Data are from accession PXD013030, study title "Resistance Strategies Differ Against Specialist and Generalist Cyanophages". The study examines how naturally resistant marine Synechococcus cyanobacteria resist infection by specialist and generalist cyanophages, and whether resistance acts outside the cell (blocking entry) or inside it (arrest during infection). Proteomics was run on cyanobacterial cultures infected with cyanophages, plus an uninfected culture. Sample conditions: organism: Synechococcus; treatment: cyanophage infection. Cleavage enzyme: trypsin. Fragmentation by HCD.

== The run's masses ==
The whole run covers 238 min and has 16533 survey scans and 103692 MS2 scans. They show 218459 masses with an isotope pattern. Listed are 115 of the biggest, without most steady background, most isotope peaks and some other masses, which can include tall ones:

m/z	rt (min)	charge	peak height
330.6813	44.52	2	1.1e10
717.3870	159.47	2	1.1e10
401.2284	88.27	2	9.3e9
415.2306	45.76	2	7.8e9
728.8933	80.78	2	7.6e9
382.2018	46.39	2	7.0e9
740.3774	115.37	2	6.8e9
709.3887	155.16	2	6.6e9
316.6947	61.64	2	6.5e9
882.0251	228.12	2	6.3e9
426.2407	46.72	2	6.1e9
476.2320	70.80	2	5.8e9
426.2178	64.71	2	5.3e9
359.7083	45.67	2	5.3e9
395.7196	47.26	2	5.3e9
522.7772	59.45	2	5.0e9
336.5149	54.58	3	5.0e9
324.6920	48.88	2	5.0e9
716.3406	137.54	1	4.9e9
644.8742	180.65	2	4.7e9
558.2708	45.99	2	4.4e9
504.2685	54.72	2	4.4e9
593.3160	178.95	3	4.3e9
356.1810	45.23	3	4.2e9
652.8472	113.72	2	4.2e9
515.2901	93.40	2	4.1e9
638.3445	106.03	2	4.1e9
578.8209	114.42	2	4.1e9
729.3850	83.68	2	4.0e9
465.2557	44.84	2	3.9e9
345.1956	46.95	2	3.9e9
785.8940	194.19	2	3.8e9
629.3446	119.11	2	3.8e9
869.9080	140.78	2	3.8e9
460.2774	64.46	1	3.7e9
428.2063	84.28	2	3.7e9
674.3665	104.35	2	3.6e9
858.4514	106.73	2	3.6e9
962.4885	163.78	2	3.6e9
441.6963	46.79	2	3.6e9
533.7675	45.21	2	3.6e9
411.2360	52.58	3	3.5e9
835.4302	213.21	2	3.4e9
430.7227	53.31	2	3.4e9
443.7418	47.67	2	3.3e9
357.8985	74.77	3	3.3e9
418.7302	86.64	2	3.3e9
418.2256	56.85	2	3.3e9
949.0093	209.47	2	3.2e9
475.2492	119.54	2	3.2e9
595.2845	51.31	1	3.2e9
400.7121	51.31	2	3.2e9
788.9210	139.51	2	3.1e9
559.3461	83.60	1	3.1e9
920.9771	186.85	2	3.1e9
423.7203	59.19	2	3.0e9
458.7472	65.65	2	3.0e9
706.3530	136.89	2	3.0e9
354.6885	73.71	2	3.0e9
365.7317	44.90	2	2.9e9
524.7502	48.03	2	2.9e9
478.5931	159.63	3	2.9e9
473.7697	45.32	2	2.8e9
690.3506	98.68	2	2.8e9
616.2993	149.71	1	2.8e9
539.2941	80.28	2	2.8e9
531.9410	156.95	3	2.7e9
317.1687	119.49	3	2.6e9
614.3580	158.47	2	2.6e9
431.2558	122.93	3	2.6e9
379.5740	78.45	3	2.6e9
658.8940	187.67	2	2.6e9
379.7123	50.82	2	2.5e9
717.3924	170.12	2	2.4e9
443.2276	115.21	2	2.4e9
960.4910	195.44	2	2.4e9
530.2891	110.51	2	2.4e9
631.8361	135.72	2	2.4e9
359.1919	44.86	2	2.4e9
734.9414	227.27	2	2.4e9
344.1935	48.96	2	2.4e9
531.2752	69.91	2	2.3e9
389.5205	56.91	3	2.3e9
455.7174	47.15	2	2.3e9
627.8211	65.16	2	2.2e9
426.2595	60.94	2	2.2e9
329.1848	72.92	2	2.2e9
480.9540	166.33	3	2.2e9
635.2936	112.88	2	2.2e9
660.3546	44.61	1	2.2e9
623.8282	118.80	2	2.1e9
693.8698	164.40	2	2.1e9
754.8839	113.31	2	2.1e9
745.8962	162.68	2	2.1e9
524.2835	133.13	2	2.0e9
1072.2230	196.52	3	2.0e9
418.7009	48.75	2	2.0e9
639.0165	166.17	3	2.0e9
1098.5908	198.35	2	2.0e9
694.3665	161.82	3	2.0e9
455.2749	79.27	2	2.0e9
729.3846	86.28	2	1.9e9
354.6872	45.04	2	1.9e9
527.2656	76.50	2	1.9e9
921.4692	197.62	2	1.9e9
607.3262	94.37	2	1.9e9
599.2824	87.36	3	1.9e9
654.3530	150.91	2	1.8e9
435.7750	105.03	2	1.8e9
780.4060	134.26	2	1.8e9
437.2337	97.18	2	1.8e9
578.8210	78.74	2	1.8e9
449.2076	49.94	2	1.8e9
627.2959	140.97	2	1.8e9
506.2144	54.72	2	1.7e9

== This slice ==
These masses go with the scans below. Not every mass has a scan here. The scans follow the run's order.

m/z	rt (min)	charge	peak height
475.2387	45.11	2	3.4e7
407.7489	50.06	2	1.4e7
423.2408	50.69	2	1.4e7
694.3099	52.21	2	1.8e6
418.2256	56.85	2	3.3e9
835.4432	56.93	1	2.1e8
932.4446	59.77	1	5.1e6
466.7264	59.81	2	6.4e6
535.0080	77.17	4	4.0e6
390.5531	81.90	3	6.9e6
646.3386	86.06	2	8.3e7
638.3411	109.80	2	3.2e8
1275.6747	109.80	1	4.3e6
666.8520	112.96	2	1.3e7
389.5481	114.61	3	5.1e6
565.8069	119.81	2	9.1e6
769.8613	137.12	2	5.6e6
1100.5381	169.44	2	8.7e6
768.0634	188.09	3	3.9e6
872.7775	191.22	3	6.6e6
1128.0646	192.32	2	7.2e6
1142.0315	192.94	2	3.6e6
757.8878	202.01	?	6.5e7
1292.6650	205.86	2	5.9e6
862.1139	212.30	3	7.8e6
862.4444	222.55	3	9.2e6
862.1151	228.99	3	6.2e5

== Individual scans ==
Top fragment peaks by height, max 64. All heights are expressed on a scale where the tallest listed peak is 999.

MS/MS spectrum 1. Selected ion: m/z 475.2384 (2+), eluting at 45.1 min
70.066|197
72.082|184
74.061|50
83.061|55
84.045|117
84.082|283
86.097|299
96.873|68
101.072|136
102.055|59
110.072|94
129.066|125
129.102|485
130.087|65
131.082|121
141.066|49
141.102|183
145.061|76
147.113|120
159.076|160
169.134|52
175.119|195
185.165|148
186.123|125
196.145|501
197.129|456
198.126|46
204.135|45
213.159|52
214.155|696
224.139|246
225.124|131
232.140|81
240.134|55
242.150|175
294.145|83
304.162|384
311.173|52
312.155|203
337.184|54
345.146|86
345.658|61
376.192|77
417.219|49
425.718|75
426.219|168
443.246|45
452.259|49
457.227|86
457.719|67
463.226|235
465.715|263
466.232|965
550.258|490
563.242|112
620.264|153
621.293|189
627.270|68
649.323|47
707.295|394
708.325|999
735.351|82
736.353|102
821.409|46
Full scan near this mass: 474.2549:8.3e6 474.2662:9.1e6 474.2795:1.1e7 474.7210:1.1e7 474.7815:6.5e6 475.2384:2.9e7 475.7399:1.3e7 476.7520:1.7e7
Possible identities: {"QISASSSNR": "95%"}
Fragment annotation:
708.325  y(7)
466.232  precursor-H2O++
214.155  a(2)
550.258  y(5)
86.097  immonium L/I
224.139  b(2)-H2O
463.226  y(4)
312.155  b(3)-NH3
175.119  y(1)
621.293  y(6)
242.150  b(2)
159.076  internal-SA
101.072  a(1)
225.124  b(2)-NH3
131.082  internal-SA-CO
84.045  immonium Q-NH3
376.192  y(3)
345.658  y(7)-H2O++
311.173  b(3)-H2O
141.066  internal-SA-H2O
821.409  y(8)

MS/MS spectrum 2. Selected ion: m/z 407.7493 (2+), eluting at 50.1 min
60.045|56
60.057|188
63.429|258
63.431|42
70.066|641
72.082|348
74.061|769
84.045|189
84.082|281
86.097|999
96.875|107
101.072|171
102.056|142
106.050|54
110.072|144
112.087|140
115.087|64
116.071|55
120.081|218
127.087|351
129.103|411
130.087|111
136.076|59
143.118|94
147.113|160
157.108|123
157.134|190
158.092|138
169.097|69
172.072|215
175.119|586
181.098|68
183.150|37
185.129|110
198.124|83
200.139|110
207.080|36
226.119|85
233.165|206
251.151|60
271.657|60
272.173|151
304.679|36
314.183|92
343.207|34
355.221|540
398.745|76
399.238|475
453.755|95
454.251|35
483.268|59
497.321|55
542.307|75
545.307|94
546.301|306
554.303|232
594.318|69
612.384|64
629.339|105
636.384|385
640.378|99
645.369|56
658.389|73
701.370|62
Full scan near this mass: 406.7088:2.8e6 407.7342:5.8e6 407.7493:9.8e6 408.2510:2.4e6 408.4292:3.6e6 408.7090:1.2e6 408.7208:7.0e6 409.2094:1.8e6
Possible identities: {"RLLAGER": "30%"}
Fragment annotation:
86.097  immonium L/I
175.119  y(1)
399.238  precursor-NH3++
84.045  immonium E-H2O
102.056  immonium E
112.087  immonium R-NH3
158.092  y(1)-NH3
157.108  y(1)-H2O
640.378  b(6)
545.307  y(5)
398.745  precursor-H2O++
658.389  y(6)
612.384  a(6)

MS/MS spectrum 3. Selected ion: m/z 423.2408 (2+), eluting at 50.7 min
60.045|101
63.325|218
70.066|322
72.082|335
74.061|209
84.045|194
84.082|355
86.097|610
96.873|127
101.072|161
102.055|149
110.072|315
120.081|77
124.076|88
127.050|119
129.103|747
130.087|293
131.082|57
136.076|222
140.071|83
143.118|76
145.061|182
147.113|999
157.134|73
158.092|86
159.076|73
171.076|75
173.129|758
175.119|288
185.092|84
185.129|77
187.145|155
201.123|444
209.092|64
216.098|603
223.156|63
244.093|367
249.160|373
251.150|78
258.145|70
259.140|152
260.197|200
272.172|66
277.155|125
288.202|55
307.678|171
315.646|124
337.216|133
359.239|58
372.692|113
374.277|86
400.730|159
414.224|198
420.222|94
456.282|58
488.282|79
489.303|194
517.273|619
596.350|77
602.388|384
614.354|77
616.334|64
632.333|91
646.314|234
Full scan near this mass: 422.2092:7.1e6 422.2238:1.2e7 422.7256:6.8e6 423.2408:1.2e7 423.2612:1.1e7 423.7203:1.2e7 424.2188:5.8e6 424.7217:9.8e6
Possible identities: {"[+57.0215]-DAIDKVK": "75%", "D[+57.0215]AIDKVK": "10%"}
Positional isomers that this scan does not fully resolve.
Fragment annotation for the leading candidate:
147.113  y(1)
129.103  y(1)-H2O
86.097  immonium L/I
216.098  a(2)
602.388  y(5)
244.093  b(2)
84.082  immonium K-NH3
72.082  immonium V
130.087  y(1)-NH3
489.303  y(4)
145.061  a(1)
337.216  y(6)++
374.277  y(3)
456.282  internal-IDKV

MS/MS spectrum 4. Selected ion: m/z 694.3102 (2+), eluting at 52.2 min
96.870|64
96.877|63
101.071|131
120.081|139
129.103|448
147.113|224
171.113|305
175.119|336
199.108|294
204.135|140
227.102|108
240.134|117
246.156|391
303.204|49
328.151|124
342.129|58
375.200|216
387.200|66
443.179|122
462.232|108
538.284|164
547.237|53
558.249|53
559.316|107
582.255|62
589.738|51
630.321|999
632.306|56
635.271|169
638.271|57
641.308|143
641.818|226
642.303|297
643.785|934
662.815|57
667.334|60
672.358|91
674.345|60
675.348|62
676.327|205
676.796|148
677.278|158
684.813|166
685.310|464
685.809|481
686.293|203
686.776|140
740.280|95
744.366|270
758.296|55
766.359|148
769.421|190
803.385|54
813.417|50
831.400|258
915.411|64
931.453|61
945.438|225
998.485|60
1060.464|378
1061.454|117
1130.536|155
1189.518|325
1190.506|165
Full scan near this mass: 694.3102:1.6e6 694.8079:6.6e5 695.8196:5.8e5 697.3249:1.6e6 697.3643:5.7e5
Possible identities: {"TPEDNSNPASEAR": "99%"}
Fragment annotation:
630.321  y(6)
643.785  y(12)++
685.809  precursor-H2O++ M+1
685.310  precursor-H2O++
246.156  y(2)
1060.464  y(10)
175.119  y(1)
1189.518  y(11)
171.113  a(2)
199.108  b(2)
744.366  y(7)
831.400  y(8)
945.438  y(9)
375.200  y(3)
635.271  y(12)-NH3++
328.151  b(3)
443.179  b(4)
227.102  internal-PE
462.232  y(4)
740.280  b(7)-H2O
342.129  internal-PED
758.296  b(7)

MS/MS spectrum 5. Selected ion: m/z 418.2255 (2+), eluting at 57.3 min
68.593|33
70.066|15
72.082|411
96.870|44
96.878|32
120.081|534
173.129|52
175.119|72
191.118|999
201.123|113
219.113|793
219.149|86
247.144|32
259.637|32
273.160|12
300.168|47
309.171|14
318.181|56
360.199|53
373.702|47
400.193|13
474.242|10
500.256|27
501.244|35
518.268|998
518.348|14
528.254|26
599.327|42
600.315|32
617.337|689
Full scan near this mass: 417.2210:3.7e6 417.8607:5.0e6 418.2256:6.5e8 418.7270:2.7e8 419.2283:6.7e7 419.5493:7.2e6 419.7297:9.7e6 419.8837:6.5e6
Possible identities: {"AFVTGGQR": "95%"}
Fragment annotation:
191.118  a(2)
518.268  y(5)
219.113  b(2)
617.337  y(6)
120.081  immonium F
72.082  immonium V
201.123  internal-VT
219.149  internal-FV-CO
175.119  y(1)
318.181  b(3)
360.199  y(3)
173.129  internal-VT-CO
373.702  y(7)-H2O++
300.168  b(3)-H2O
599.327  y(6)-H2O
501.244  y(5)-NH3
259.637  y(5)++
600.315  y(6)-NH3
247.144  internal-FV
500.256  y(5)-H2O
309.171  y(6)++
400.193  y(4)-NH3

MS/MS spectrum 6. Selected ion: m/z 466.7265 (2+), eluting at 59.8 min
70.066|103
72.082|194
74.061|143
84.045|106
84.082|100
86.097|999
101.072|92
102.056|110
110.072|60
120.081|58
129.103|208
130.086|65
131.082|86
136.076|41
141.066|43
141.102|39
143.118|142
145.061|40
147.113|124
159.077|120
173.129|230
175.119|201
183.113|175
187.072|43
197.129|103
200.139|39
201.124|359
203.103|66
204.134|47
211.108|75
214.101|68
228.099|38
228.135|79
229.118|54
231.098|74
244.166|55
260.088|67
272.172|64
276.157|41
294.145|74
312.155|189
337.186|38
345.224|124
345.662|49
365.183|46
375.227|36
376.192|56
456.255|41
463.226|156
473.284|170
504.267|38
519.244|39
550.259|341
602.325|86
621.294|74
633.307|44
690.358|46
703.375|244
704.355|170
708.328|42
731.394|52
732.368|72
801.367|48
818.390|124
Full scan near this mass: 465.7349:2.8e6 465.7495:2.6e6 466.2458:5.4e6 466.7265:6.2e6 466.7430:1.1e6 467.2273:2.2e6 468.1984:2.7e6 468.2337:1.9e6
Compared with scan 1, the neutral mass is about 17.02 Da lighter. The peaks in common include scan 1's y(1), y(3), y(4), y(5), y(6) and y(7).
Possible identities: {"[-17.0265]-QISASSSNR": "95%"}
Fragment annotation:
86.097  immonium L/I
550.259  y(5)
175.119  y(1)
312.155  b(3)
463.226  y(4)
84.045  a(1)
197.129  a(2)
101.072  immonium Q
621.294  y(6)
294.145  b(3)-H2O
376.192  y(3)
345.662  y(7)-H2O++
365.183  b(4)-H2O
708.328  y(7)

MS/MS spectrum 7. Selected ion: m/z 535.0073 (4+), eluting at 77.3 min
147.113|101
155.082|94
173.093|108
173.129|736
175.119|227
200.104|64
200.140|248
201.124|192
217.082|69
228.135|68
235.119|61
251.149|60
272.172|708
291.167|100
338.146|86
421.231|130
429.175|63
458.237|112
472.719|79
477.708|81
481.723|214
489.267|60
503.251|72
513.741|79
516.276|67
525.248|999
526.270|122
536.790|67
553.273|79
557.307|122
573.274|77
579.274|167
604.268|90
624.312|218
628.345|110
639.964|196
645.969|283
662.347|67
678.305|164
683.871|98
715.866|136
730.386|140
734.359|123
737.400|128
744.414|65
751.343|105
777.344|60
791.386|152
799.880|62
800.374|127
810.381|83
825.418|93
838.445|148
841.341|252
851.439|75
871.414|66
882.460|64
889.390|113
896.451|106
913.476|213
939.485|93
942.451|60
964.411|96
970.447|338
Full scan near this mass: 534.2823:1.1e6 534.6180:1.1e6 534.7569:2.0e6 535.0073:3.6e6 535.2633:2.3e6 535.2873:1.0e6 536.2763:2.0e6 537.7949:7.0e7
Possible identities: {"SLAEHMGHSNPHTLAYQSR via the M+1 peak": "99%"}
Fragment annotation:
173.129  a(2)
645.969  y(17)+++
175.119  y(1)
624.312  y(5)
201.124  b(2)
579.274  y(15)+++
838.445  y(7)
737.400  y(6)
734.359  y(13)++
338.146  internal-AEH
553.273  y(4)
799.880  y(14)++

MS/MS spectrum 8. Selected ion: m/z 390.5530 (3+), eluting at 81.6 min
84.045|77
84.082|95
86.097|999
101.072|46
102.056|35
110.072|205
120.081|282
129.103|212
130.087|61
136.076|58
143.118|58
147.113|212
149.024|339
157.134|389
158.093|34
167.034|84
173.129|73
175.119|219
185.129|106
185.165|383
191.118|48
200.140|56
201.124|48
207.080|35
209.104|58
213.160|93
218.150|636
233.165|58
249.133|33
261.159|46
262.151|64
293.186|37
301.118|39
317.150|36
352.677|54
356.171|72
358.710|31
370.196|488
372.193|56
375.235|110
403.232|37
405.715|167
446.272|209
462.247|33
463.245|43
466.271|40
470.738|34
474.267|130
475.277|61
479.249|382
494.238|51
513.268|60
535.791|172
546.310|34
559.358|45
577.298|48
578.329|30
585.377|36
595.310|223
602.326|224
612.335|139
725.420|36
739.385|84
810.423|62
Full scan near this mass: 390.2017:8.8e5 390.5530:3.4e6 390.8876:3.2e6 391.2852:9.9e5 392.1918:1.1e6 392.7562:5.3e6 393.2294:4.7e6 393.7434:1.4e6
Possible identities: {"VLFAHQAVER": "99%"}
Fragment annotation:
86.097  immonium L/I
370.196  y(6)++
185.165  a(2)
479.249  y(8)++
120.081  immonium F
602.326  y(5)
175.119  y(1)
110.072  immonium H
535.791  y(9)++
405.715  y(7)++
474.267  y(4)
213.160  b(2)
739.385  y(6)
84.045  immonium E-H2O
356.171  internal-FAH
810.423  y(7)
209.104  internal-AH
233.165  internal-LF-CO
261.159  internal-LF
101.072  immonium Q
403.232  y(3)
102.056  immonium E
158.093  y(1)-NH3
470.738  y(8)-NH3++

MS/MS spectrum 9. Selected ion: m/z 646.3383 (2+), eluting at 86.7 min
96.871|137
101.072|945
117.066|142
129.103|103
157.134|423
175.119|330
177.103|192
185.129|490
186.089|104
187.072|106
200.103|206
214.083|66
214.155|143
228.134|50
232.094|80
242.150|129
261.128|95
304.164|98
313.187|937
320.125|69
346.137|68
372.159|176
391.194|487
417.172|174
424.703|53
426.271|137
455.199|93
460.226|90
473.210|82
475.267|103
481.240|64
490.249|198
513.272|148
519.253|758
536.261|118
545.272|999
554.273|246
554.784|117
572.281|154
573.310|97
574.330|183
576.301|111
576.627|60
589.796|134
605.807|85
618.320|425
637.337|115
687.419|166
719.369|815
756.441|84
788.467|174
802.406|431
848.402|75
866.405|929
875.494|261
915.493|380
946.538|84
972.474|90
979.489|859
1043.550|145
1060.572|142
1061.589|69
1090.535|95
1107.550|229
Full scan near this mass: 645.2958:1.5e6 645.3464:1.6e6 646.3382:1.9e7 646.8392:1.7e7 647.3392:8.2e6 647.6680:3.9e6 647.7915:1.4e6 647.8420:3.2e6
Possible identities: {"LAQLM[+15.9949]TVQSER": "99%"}
Fragment annotation:
545.272  y(9)-H2O++
101.072  immonium Q
313.187  b(3)
866.405  y(7)
979.489  y(8)
719.369  y(6)
519.253  y(4)
185.129  b(2)
391.194  y(3)
802.406  y(7)-CH4SO
618.320  y(5)
157.134  a(2)
915.493  y(8)-CH4SO
175.119  y(1)
554.273  y(9)++
1107.550  y(9)
200.103  internal-AQ
490.249  y(8)++
1043.550  y(9)-CH4SO
214.155  internal-QL-CO
426.271  b(4)
589.796  y(10)++
242.150  internal-QL
637.337  precursor-H2O++
304.164  y(2)
573.310  b(5)
261.128  internal-LM[+15.9949]
460.226  internal-AQLM[+15.9949]
848.402  y(7)-H2O
481.240  y(8)-H2O++
424.703  y(7)-H2O++
228.134  internal-VQ

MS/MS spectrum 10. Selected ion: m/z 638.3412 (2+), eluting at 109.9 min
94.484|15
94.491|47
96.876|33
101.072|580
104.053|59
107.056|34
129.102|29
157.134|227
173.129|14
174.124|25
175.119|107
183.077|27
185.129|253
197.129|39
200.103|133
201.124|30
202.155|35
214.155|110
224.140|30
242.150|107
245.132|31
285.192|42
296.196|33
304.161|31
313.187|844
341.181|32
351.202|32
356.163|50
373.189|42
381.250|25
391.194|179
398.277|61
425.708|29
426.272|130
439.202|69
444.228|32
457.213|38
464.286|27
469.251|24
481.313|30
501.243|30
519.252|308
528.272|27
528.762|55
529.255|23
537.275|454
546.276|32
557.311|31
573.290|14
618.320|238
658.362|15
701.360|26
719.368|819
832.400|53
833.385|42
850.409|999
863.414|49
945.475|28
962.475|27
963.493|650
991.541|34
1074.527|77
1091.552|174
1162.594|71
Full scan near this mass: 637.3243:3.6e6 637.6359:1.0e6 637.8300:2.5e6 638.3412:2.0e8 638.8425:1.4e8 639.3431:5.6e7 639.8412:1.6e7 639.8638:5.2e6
Relative to scan 9, the neutral mass is about 15.99 Da lighter. Recurring here: that scan's b(3), b(4), y(1), y(2), y(3), y(4), y(5) and y(6). Shifted by that mass, divided by the ion's charge: that scan's b(5) to 557.311, y(7) to 850.409, y(8) to 963.493, y(9) to 1091.552, y(9)++ to 546.276.
Possible identities: {"LAQLMTVQSER": "99%"}
Fragment annotation:
850.409  y(7)
313.187  b(3)
719.368  y(6)
963.493  y(8)
101.072  immonium Q
537.275  y(9)-H2O++
519.252  y(4)
185.129  b(2)
618.320  y(5)
157.134  a(2)
391.194  y(3)
1091.552  y(9)
200.103  internal-AQ
426.272  b(4)
214.155  internal-QL-CO
175.119  y(1)
242.150  internal-QL
1074.527  y(9)-NH3
1162.594  y(10)
398.277  a(4)
104.053  immonium M
832.400  y(7)-H2O
285.192  a(3)
373.189  internal-QLM
833.385  y(7)-NH3
444.228  internal-AQLM
546.276  y(9)++
245.132  internal-LM
557.311  b(5)
304.161  y(2)
501.243  y(4)-H2O
201.124  internal-TV
425.708  y(7)++
945.475  y(8)-H2O
701.360  y(6)-H2O
658.362  b(6)
173.129  internal-TV-CO
573.290  y(10)-NH3++

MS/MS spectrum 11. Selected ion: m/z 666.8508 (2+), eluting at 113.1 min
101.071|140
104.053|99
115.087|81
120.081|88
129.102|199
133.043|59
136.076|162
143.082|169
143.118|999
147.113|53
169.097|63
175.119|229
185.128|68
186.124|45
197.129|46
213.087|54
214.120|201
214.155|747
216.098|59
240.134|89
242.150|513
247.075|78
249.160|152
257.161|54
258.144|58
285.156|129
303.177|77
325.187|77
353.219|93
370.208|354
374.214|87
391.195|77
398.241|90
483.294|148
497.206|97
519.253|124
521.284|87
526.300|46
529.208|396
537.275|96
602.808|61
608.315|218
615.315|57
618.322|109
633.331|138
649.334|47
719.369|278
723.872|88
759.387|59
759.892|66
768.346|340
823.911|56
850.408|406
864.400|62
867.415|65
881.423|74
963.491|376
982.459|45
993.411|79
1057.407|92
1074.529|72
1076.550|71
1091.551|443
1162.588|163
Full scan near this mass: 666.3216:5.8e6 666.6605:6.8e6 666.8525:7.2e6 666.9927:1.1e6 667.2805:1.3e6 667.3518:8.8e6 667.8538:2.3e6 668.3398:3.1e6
Relative to scan 10, this peptide measures about 57.02 Da heavier. Shared peaks include scan 10's y(3), y(4), y(5), y(6), y(7), y(8), y(9) and y(10). Shifted by that mass: that scan's b(2) to 242.150, b(3) to 370.208, b(4) to 483.294.
Possible identities: {"[+57.0215]-LAQLMTVQSER": "85%"}
Fragment annotation:
143.118  a(1)
214.155  a(2)
242.150  b(2)
1091.551  y(9)
850.408  y(7)
963.491  y(8)
370.208  b(3)
719.369  y(6)
175.119  y(1)
1162.588  y(10)
483.294  b(4)
101.071  immonium Q
519.253  y(4)
618.322  y(5)
104.053  immonium M
537.275  y(9)-H2O++
391.195  y(3)
1074.529  y(9)-NH3
216.098  internal-QS

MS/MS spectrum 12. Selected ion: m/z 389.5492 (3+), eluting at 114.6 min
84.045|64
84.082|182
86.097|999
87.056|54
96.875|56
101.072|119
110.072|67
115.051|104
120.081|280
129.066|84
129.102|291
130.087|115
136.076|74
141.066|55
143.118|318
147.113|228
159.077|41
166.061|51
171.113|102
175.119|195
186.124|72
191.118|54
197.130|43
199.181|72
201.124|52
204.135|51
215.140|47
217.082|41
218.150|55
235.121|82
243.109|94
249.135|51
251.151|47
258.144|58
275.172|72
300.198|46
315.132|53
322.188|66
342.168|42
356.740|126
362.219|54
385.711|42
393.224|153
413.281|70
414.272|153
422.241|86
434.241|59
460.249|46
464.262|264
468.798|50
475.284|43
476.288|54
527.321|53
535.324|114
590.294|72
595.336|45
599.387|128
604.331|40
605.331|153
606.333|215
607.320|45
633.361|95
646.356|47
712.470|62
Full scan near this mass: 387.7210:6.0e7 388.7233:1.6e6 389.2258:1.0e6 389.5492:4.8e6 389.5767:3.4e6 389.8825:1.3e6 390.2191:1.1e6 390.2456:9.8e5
Possible identities: {"FKQDALAAFR": "99%"}
Fragment annotation:
86.097  immonium L/I
120.081  immonium F
464.262  y(4)
175.119  y(1)
84.082  immonium K-NH3
393.224  y(3)
101.072  immonium Q
590.294  b(5)
322.188  y(2)
84.045  immonium Q-NH3
315.132  internal-QDA

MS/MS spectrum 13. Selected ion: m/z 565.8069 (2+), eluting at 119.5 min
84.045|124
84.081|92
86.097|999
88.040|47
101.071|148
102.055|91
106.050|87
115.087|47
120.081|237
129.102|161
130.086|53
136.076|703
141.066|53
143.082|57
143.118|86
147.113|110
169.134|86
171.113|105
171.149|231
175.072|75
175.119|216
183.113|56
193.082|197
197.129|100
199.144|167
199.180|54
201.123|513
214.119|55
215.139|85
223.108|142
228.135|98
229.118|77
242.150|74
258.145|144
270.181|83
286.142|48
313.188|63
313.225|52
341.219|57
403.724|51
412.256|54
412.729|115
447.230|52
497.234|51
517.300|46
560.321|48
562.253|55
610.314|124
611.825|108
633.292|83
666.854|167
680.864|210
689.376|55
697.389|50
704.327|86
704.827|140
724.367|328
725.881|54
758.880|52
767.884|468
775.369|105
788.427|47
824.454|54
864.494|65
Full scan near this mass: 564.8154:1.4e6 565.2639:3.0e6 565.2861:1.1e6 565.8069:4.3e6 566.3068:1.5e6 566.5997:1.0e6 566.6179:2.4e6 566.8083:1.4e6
Possible identities: {"VVAAALN[+0.9840]GLQSS": "85%"}
Fragment annotation:
86.097  immonium L/I
171.149  a(2)
193.082  y(2)
199.144  b(2)
101.071  immonium Q
84.045  immonium Q-NH3
106.050  y(1)
270.181  b(3)
175.072  y(2)-H2O
242.150  internal-VAA
313.188  internal-VAAA
341.219  b(4)
214.119  internal-AAA
412.256  b(5)
313.225  a(4)
697.389  b(8)
286.142  internal-LN[+0.9840]G
88.040  y(1)-H2O

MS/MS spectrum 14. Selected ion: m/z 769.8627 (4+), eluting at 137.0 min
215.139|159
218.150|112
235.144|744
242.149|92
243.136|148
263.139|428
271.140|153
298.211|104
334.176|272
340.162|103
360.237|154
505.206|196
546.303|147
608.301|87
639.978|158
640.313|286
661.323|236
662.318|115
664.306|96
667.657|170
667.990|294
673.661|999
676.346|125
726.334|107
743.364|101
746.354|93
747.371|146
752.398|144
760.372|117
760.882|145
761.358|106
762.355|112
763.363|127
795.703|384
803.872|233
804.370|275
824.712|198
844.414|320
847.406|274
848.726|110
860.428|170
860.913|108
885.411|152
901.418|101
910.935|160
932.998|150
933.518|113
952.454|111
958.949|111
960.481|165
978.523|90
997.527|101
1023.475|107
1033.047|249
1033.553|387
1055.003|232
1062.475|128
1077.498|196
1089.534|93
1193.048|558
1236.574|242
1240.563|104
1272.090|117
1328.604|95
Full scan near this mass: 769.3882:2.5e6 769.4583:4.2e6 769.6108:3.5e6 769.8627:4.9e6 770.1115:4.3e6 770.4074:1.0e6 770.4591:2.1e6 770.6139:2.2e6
Possible identities: no confident match

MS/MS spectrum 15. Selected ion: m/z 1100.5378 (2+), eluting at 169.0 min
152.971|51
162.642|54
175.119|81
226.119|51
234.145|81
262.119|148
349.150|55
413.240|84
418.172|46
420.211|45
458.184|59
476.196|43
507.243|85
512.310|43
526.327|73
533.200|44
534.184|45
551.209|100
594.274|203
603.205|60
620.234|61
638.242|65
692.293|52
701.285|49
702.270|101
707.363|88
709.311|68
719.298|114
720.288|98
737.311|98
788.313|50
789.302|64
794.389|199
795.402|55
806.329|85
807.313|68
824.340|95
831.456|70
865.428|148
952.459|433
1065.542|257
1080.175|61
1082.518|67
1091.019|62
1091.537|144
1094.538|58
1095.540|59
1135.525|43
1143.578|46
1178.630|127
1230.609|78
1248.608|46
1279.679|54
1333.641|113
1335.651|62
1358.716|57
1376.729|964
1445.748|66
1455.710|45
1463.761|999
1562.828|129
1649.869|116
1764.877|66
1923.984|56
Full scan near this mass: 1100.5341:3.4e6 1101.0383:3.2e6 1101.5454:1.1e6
Possible identities: {"FNSSDSVSPTLLSASLSSADSK": "99%"}
Fragment annotation:
1463.761  y(15)
1376.729  y(14)
952.459  y(10)
1065.542  y(11)
594.274  y(6)
794.389  y(8)
262.119  b(2)
865.428  y(9)
1091.537  precursor-H2O++
1562.828  y(16)
1178.630  y(12)
1649.869  y(17)
719.298  b(7)-H2O
551.209  b(5)
720.288  b(7)-NH3
737.311  b(7)
824.340  b(8)
707.363  y(7)
806.329  b(8)-H2O
507.243  y(5)
234.145  y(2)
1230.609  b(12)-H2O
709.311  a(7)
807.313  b(8)-NH3
1445.748  y(15)-H2O
1764.877  y(18)
638.242  b(6)
1335.651  b(13)
620.234  b(6)-H2O
1358.716  y(14)-H2O
349.150  b(3)
1279.679  y(13)
1248.608  b(12)
418.172  b(4)-H2O
534.184  b(5)-NH3
420.211  y(4)
533.200  b(5)-H2O
1135.525  b(11)
512.310  internal-PTLLS

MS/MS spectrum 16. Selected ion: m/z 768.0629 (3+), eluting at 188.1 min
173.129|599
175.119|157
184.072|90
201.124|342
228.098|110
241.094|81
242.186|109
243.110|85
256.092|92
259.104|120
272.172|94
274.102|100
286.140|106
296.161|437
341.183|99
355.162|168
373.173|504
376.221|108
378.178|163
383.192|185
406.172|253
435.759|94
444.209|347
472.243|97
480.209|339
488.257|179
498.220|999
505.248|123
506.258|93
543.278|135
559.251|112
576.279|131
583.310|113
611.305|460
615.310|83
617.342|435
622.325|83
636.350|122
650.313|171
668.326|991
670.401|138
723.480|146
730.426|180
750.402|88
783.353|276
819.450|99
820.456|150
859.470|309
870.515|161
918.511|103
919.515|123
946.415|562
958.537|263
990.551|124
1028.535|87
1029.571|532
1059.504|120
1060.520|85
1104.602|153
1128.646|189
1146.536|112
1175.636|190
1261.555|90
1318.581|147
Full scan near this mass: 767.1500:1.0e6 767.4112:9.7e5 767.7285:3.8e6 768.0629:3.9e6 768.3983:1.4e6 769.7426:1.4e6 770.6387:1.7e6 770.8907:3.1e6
Possible identities: {"SILKPALM[+15.9949]LGDSLYDYEAASK via the M+1 peak": "99%"}
Fragment annotation:
668.326  y(6)
173.129  a(2)
946.415  y(8)
373.173  internal-LGDS
201.124  b(2)
783.353  y(7)
650.313  y(6)-H2O
870.515  b(8)
1318.581  y(12)
723.480  b(7)
1059.504  y(9)
1146.536  y(10)
376.221  y(4)
286.140  internal-LGD
435.759  b(8)++
1261.555  y(11)

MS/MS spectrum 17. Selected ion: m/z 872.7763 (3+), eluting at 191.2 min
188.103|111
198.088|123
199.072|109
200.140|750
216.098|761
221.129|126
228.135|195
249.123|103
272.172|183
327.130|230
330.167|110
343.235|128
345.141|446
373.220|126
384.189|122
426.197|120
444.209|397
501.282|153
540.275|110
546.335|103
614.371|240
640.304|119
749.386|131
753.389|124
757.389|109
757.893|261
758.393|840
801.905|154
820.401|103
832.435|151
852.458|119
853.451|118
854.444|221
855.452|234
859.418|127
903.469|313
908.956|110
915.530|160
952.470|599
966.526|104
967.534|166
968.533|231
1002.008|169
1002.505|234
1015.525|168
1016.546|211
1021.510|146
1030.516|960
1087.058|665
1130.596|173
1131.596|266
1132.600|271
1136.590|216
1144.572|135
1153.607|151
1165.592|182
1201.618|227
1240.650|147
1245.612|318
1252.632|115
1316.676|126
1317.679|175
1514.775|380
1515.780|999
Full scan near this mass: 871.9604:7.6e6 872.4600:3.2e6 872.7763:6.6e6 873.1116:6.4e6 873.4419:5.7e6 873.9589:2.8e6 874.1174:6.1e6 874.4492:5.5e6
Possible identities: {"NTEVLGVSVDSQFSHLAW[+31.9898]IQTPR": "90%"}
Fragment annotation:
1515.780  y(12)
1030.516  y(18)++
758.393  y(12)++
216.098  b(2)
1087.058  y(19)++
952.470  y(16)++
345.141  b(3)
444.209  b(4)
903.469  y(7)
614.371  y(5)
1002.505  y(17)++ M+1
327.130  b(3)-H2O
1136.590  y(20)++
1016.546  y(8)
272.172  y(2)
1002.008  y(17)++
801.905  y(13)++
501.282  y(4)
1153.607  y(9)
832.435  y(6)
1240.650  y(10)
1021.510  y(18)-H2O++
749.386  y(12)-H2O++
859.418  y(14)++
373.220  y(3)
198.088  b(2)-H2O
426.197  b(4)-H2O
188.103  a(2)
330.167  internal-TEV
908.956  y(15)++
199.072  b(2)-NH3

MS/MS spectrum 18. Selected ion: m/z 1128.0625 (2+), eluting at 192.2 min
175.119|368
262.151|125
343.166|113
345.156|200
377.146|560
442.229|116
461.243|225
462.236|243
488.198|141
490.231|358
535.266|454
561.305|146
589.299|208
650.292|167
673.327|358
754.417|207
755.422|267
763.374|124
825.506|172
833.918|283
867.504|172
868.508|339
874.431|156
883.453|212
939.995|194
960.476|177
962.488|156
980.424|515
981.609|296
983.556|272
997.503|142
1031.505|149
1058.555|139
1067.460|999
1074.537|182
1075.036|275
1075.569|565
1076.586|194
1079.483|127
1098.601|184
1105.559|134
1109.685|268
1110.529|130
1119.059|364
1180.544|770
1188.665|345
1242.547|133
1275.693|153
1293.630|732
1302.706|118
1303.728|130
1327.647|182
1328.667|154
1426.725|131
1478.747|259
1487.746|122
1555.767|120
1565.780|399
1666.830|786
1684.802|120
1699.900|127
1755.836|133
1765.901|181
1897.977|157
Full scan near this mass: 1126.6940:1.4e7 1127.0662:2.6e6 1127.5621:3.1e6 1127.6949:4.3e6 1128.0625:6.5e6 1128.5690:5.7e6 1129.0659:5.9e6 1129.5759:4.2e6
Possible identities: {"FNDLVTSK[+57.0215]LLSGC[+57.0215]LDC[+57.0215]LSR": "90%"}
Fragment annotation:
1067.460  y(9)
1666.830  y(14)
1180.544  y(10)
1293.630  y(11)
1075.569  b(9)
377.146  b(3)
980.424  y(8)
535.266  y(4)
1565.780  y(13)
175.119  y(1)
1119.059  precursor-H2O++
673.327  b(6)-NH3
490.231  b(4)
1188.665  b(10)
833.918  y(14)++
1478.747  y(12)
462.236  a(4)
883.453  y(15)++
589.299  b(5)
939.995  y(16)++
1765.901  y(15)
650.292  y(5)
962.488  b(8)
1275.693  b(11)
561.305  a(5)
1058.555  b(9)-NH3
262.151  y(2)
763.374  y(6)
442.229  internal-NDLV

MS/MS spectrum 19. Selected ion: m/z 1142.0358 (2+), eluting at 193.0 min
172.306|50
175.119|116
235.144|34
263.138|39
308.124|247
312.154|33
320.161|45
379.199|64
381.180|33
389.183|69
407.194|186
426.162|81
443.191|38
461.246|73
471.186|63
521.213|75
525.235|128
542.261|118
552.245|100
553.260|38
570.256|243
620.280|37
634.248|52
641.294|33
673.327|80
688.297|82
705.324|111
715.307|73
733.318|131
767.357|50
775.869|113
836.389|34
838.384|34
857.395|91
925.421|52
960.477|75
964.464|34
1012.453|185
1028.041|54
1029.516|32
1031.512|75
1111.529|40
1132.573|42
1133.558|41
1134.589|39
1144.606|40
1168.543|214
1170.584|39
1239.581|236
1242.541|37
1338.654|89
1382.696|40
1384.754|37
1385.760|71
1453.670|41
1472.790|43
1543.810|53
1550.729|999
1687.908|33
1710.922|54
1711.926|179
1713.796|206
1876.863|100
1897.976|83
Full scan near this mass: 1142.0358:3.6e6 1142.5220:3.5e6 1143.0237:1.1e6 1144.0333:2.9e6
Possible identities: {"SGYVYYPDVAGVSSAFVC[+57.0215]ADR": "90%"}
Fragment annotation:
1550.729  y(15)
308.124  b(3)
570.256  b(5)
1239.581  y(12)
1168.543  y(11)
1713.796  y(16)
407.194  b(4)
1012.453  y(9)
733.318  b(6)
542.261  a(5)
175.119  y(1)
775.869  y(15)++
705.324  a(6)
552.245  b(5)-H2O
1876.863  y(17)
857.395  y(16)++
1338.654  y(13)
521.213  y(4)
715.307  b(6)-H2O
389.183  b(4)-H2O
379.199  a(4)
925.421  y(8)
767.357  y(6)
320.161  internal-GYV
1453.670  y(14)
1111.529  y(10)
263.138  internal-YV
620.280  y(5)
235.144  internal-YV-CO
838.384  y(7)
312.154  internal-PDV

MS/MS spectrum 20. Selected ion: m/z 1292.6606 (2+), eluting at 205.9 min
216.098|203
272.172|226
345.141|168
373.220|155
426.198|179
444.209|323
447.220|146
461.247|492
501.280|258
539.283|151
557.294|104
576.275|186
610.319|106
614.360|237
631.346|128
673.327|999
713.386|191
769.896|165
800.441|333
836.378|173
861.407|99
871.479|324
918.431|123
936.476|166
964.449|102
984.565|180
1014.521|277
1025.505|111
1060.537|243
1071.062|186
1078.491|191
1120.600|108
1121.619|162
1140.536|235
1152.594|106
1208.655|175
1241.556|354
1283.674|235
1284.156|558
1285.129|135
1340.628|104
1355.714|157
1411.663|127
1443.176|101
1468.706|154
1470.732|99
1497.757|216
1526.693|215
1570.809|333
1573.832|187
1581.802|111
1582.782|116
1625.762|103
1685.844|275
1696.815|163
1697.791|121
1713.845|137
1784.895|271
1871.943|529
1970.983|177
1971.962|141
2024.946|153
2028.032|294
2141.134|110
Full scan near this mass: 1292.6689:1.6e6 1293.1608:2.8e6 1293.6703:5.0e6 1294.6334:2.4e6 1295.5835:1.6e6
Against scan 17, this peptide measures about 32.00 Da lighter. Recurring here: that scan's b(2), b(3), b(4), y(2), y(3), y(4) and y(5). Moved by the same mass: that scan's y(6) to 800.441, y(7) to 871.479, y(8) to 984.565, y(9) to 1121.619, y(10) to 1208.655.
Possible identities: {"NTEVLGVSVDSQFSHLAWIQTPR": "99%"}
Fragment annotation:
1284.156  precursor-NH3++
1871.943  y(16)
1570.809  y(13)
800.441  y(6)
871.479  y(7)
444.209  b(4)
2028.032  y(18)
1014.521  b(10)
1685.844  y(14)
1784.895  b(17)
501.280  y(4)
614.360  y(5)
272.172  y(2)
216.098  b(2)
713.386  b(7)
1071.062  y(19)++
984.565  y(8)
426.198  b(4)-H2O
1208.655  y(10)
345.141  b(3)
936.476  y(16)++
1696.815  b(16)-NH3
1121.619  y(9)
1355.714  y(11)
373.220  y(3)
539.283  b(5)-H2O
1713.845  b(16)
2141.134  y(19)
1120.600  y(20)++
557.294  b(5)

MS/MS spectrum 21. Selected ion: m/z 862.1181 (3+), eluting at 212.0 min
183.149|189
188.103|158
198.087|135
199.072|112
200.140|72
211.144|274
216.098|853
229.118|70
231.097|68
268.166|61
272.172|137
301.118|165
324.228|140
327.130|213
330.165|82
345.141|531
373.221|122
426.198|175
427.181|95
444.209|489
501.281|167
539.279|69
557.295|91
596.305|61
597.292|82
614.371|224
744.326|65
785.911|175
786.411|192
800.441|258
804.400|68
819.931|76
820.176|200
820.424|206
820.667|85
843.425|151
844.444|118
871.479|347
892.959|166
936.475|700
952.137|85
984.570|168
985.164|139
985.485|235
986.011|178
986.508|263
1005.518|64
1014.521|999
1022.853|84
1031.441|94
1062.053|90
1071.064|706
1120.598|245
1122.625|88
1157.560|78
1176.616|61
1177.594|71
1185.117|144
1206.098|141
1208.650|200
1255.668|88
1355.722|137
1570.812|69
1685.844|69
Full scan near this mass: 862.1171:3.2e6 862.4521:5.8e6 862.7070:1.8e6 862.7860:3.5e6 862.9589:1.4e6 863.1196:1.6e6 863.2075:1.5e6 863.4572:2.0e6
Same neutral mass as scan 20, in a different charge state, but 6 min later. Recurring here: scan 20's y(8), y(10), y(11), y(13), y(14), y(16)++, y(19)++ and y(20)++.
Possible identities: {"NTEVLGVSVDSQFSHLAWIQTPR": "90%"}
Fragment annotation:
1014.521  b(10)
216.098  b(2)
1071.064  y(19)++
936.475  y(16)++
345.141  b(3)
444.209  b(4)
871.479  y(7)
986.508  y(17)++ M+1
800.441  y(6)
1120.598  y(20)++
327.130  b(3)-H2O
1208.650  y(10)
786.411  y(13)++ M+1
986.011  y(17)++
785.911  y(13)++
426.198  b(4)-H2O
984.570  y(8)
501.281  y(4)
188.103  a(2)
843.425  y(14)++
1185.117  y(21)++
272.172  y(2)
1355.722  y(11)
198.087  b(2)-H2O
373.221  y(3)
199.072  b(2)-NH3
427.181  b(4)-NH3
557.295  b(5)
1062.053  y(19)-H2O++
330.165  internal-TEV
597.292  b(6)-NH3
229.118  internal-EV
1685.844  y(14)
1570.812  y(13)
539.279  b(5)-H2O
231.097  internal-TE
1005.518  y(18)-H2O++
596.305  b(6)-H2O
1176.616  y(21)-NH3++

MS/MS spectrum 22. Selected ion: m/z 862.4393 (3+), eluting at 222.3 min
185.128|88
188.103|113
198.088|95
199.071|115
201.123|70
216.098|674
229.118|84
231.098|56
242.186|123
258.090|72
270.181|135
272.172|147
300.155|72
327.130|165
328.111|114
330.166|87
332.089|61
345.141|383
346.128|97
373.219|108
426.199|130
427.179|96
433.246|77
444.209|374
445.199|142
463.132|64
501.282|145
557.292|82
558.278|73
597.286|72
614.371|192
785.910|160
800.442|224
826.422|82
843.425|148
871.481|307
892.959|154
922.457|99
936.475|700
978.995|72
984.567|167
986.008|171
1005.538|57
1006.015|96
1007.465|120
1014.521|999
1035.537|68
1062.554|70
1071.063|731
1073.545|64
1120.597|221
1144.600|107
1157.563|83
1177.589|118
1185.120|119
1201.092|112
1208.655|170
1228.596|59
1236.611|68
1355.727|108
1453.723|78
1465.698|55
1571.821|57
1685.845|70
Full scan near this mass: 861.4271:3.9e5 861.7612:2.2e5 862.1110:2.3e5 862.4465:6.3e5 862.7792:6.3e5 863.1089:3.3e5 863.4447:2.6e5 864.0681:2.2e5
Possible identities: {"NTEVLGVSVDSQFSHLAWIQTPR via the M+1 peak": "90%"}
Fragment annotation:
1014.521  b(10)
1071.063  y(19)++
936.475  y(16)++
216.098  b(2)
345.141  b(3)
444.209  b(4)
871.481  y(7)
800.442  y(6)
1120.597  y(20)++
986.008  y(17)++
1208.655  y(10)
984.567  y(8)
327.130  b(3)-H2O
785.910  y(13)++
843.425  y(14)++
272.172  y(2)
501.282  y(4)
270.181  internal-VLG
426.199  b(4)-H2O
1185.120  y(21)++
199.071  b(2)-NH3
328.111  b(3)-NH3
188.103  a(2)
373.219  y(3)
1355.727  y(11)
1006.015  y(18)-NH3++
427.179  b(4)-NH3
198.088  b(2)-H2O
185.128  internal-LA
330.166  internal-TEV
229.118  internal-EV
557.292  b(5)
597.286  b(6)-NH3
1062.554  y(19)-NH3++
1685.845  y(14)
201.123  internal-EV-CO
231.098  internal-TE

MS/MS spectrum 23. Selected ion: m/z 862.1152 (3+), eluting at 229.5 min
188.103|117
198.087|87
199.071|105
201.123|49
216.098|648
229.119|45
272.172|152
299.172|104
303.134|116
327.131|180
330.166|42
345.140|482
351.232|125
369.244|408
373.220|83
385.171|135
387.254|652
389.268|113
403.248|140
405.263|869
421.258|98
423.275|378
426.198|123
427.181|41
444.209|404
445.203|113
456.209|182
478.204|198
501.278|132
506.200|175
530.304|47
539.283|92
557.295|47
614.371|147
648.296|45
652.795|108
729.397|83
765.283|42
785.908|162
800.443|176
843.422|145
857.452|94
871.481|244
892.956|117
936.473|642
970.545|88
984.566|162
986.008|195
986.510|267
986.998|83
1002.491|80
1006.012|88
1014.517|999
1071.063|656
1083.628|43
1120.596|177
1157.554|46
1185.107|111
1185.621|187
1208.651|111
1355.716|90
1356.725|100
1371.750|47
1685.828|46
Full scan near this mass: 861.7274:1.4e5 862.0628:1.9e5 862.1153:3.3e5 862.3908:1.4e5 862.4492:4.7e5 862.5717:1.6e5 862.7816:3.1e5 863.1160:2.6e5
Same precursor as scan 21, but 17 min later. Shared peaks include scan 21's y(13)++, y(14), y(14)++, y(16)++, y(17)++, y(19)++, y(20)++ and y(21)++.
Possible identities: {"NTEVLGVSVDSQFSHLAWIQTPR": "99%"}
Fragment annotation:
1014.517  b(10)
1071.063  y(19)++
216.098  b(2)
936.473  y(16)++
345.140  b(3)
444.209  b(4)
986.510  a(10)
871.481  y(7)
986.008  y(17)++
327.131  b(3)-H2O
1120.596  y(20)++
800.443  y(6)
984.566  y(8)
785.908  y(13)++
272.172  y(2)
843.422  y(14)++
501.278  y(4)
426.198  b(4)-H2O
892.956  b(17)++
188.103  a(2)
1208.651  y(10)
1185.107  y(21)++
199.071  b(2)-NH3
299.172  y(5)-NH3++
1356.725  y(11) M+1
539.283  b(5)-H2O
1355.716  y(11)
1006.012  y(18)-NH3++
198.087  b(2)-H2O
373.220  y(3)
201.123  internal-EV-CO
557.295  b(5)
1685.828  y(14)
229.119  internal-EV
330.166  internal-TEV
427.181  b(4)-NH3

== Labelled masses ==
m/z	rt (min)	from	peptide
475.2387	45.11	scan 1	QISASSSNR
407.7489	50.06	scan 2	RLLAGER (only a guess)
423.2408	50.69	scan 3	[+57.0215]-DAIDKVK (site uncertain)
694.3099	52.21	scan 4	TPEDNSNPASEAR
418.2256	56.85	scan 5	AFVTGGQR
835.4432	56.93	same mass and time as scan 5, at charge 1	AFVTGGQR
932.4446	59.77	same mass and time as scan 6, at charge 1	[-17.0265]-QISASSSNR
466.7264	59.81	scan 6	[-17.0265]-QISASSSNR
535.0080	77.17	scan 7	SLAEHMGHSNPHTLAYQSR via the M+1 peak
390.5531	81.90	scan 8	VLFAHQAVER
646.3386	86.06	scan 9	LAQLM[+15.9949]TVQSER
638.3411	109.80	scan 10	LAQLMTVQSER
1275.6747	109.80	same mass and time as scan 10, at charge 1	LAQLMTVQSER
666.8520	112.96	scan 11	[+57.0215]-LAQLMTVQSER
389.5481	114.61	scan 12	FKQDALAAFR
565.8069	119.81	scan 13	VVAAALN[+0.9840]GLQSS
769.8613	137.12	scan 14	unassigned
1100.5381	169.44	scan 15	FNSSDSVSPTLLSASLSSADSK
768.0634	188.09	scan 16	SILKPALM[+15.9949]LGDSLYDYEAASK via the M+1 peak
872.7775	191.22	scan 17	NTEVLGVSVDSQFSHLAW[+31.9898]IQTPR
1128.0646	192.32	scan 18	FNDLVTSK[+57.0215]LLSGC[+57.0215]LDC[+57.0215]LSR
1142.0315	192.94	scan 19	SGYVYYPDVAGVSSAFVC[+57.0215]ADR
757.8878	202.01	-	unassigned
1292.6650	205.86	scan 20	NTEVLGVSVDSQFSHLAWIQTPR
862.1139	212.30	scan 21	NTEVLGVSVDSQFSHLAWIQTPR
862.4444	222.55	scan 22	NTEVLGVSVDSQFSHLAWIQTPR via the M+1 peak
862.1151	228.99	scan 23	NTEVLGVSVDSQFSHLAWIQTPR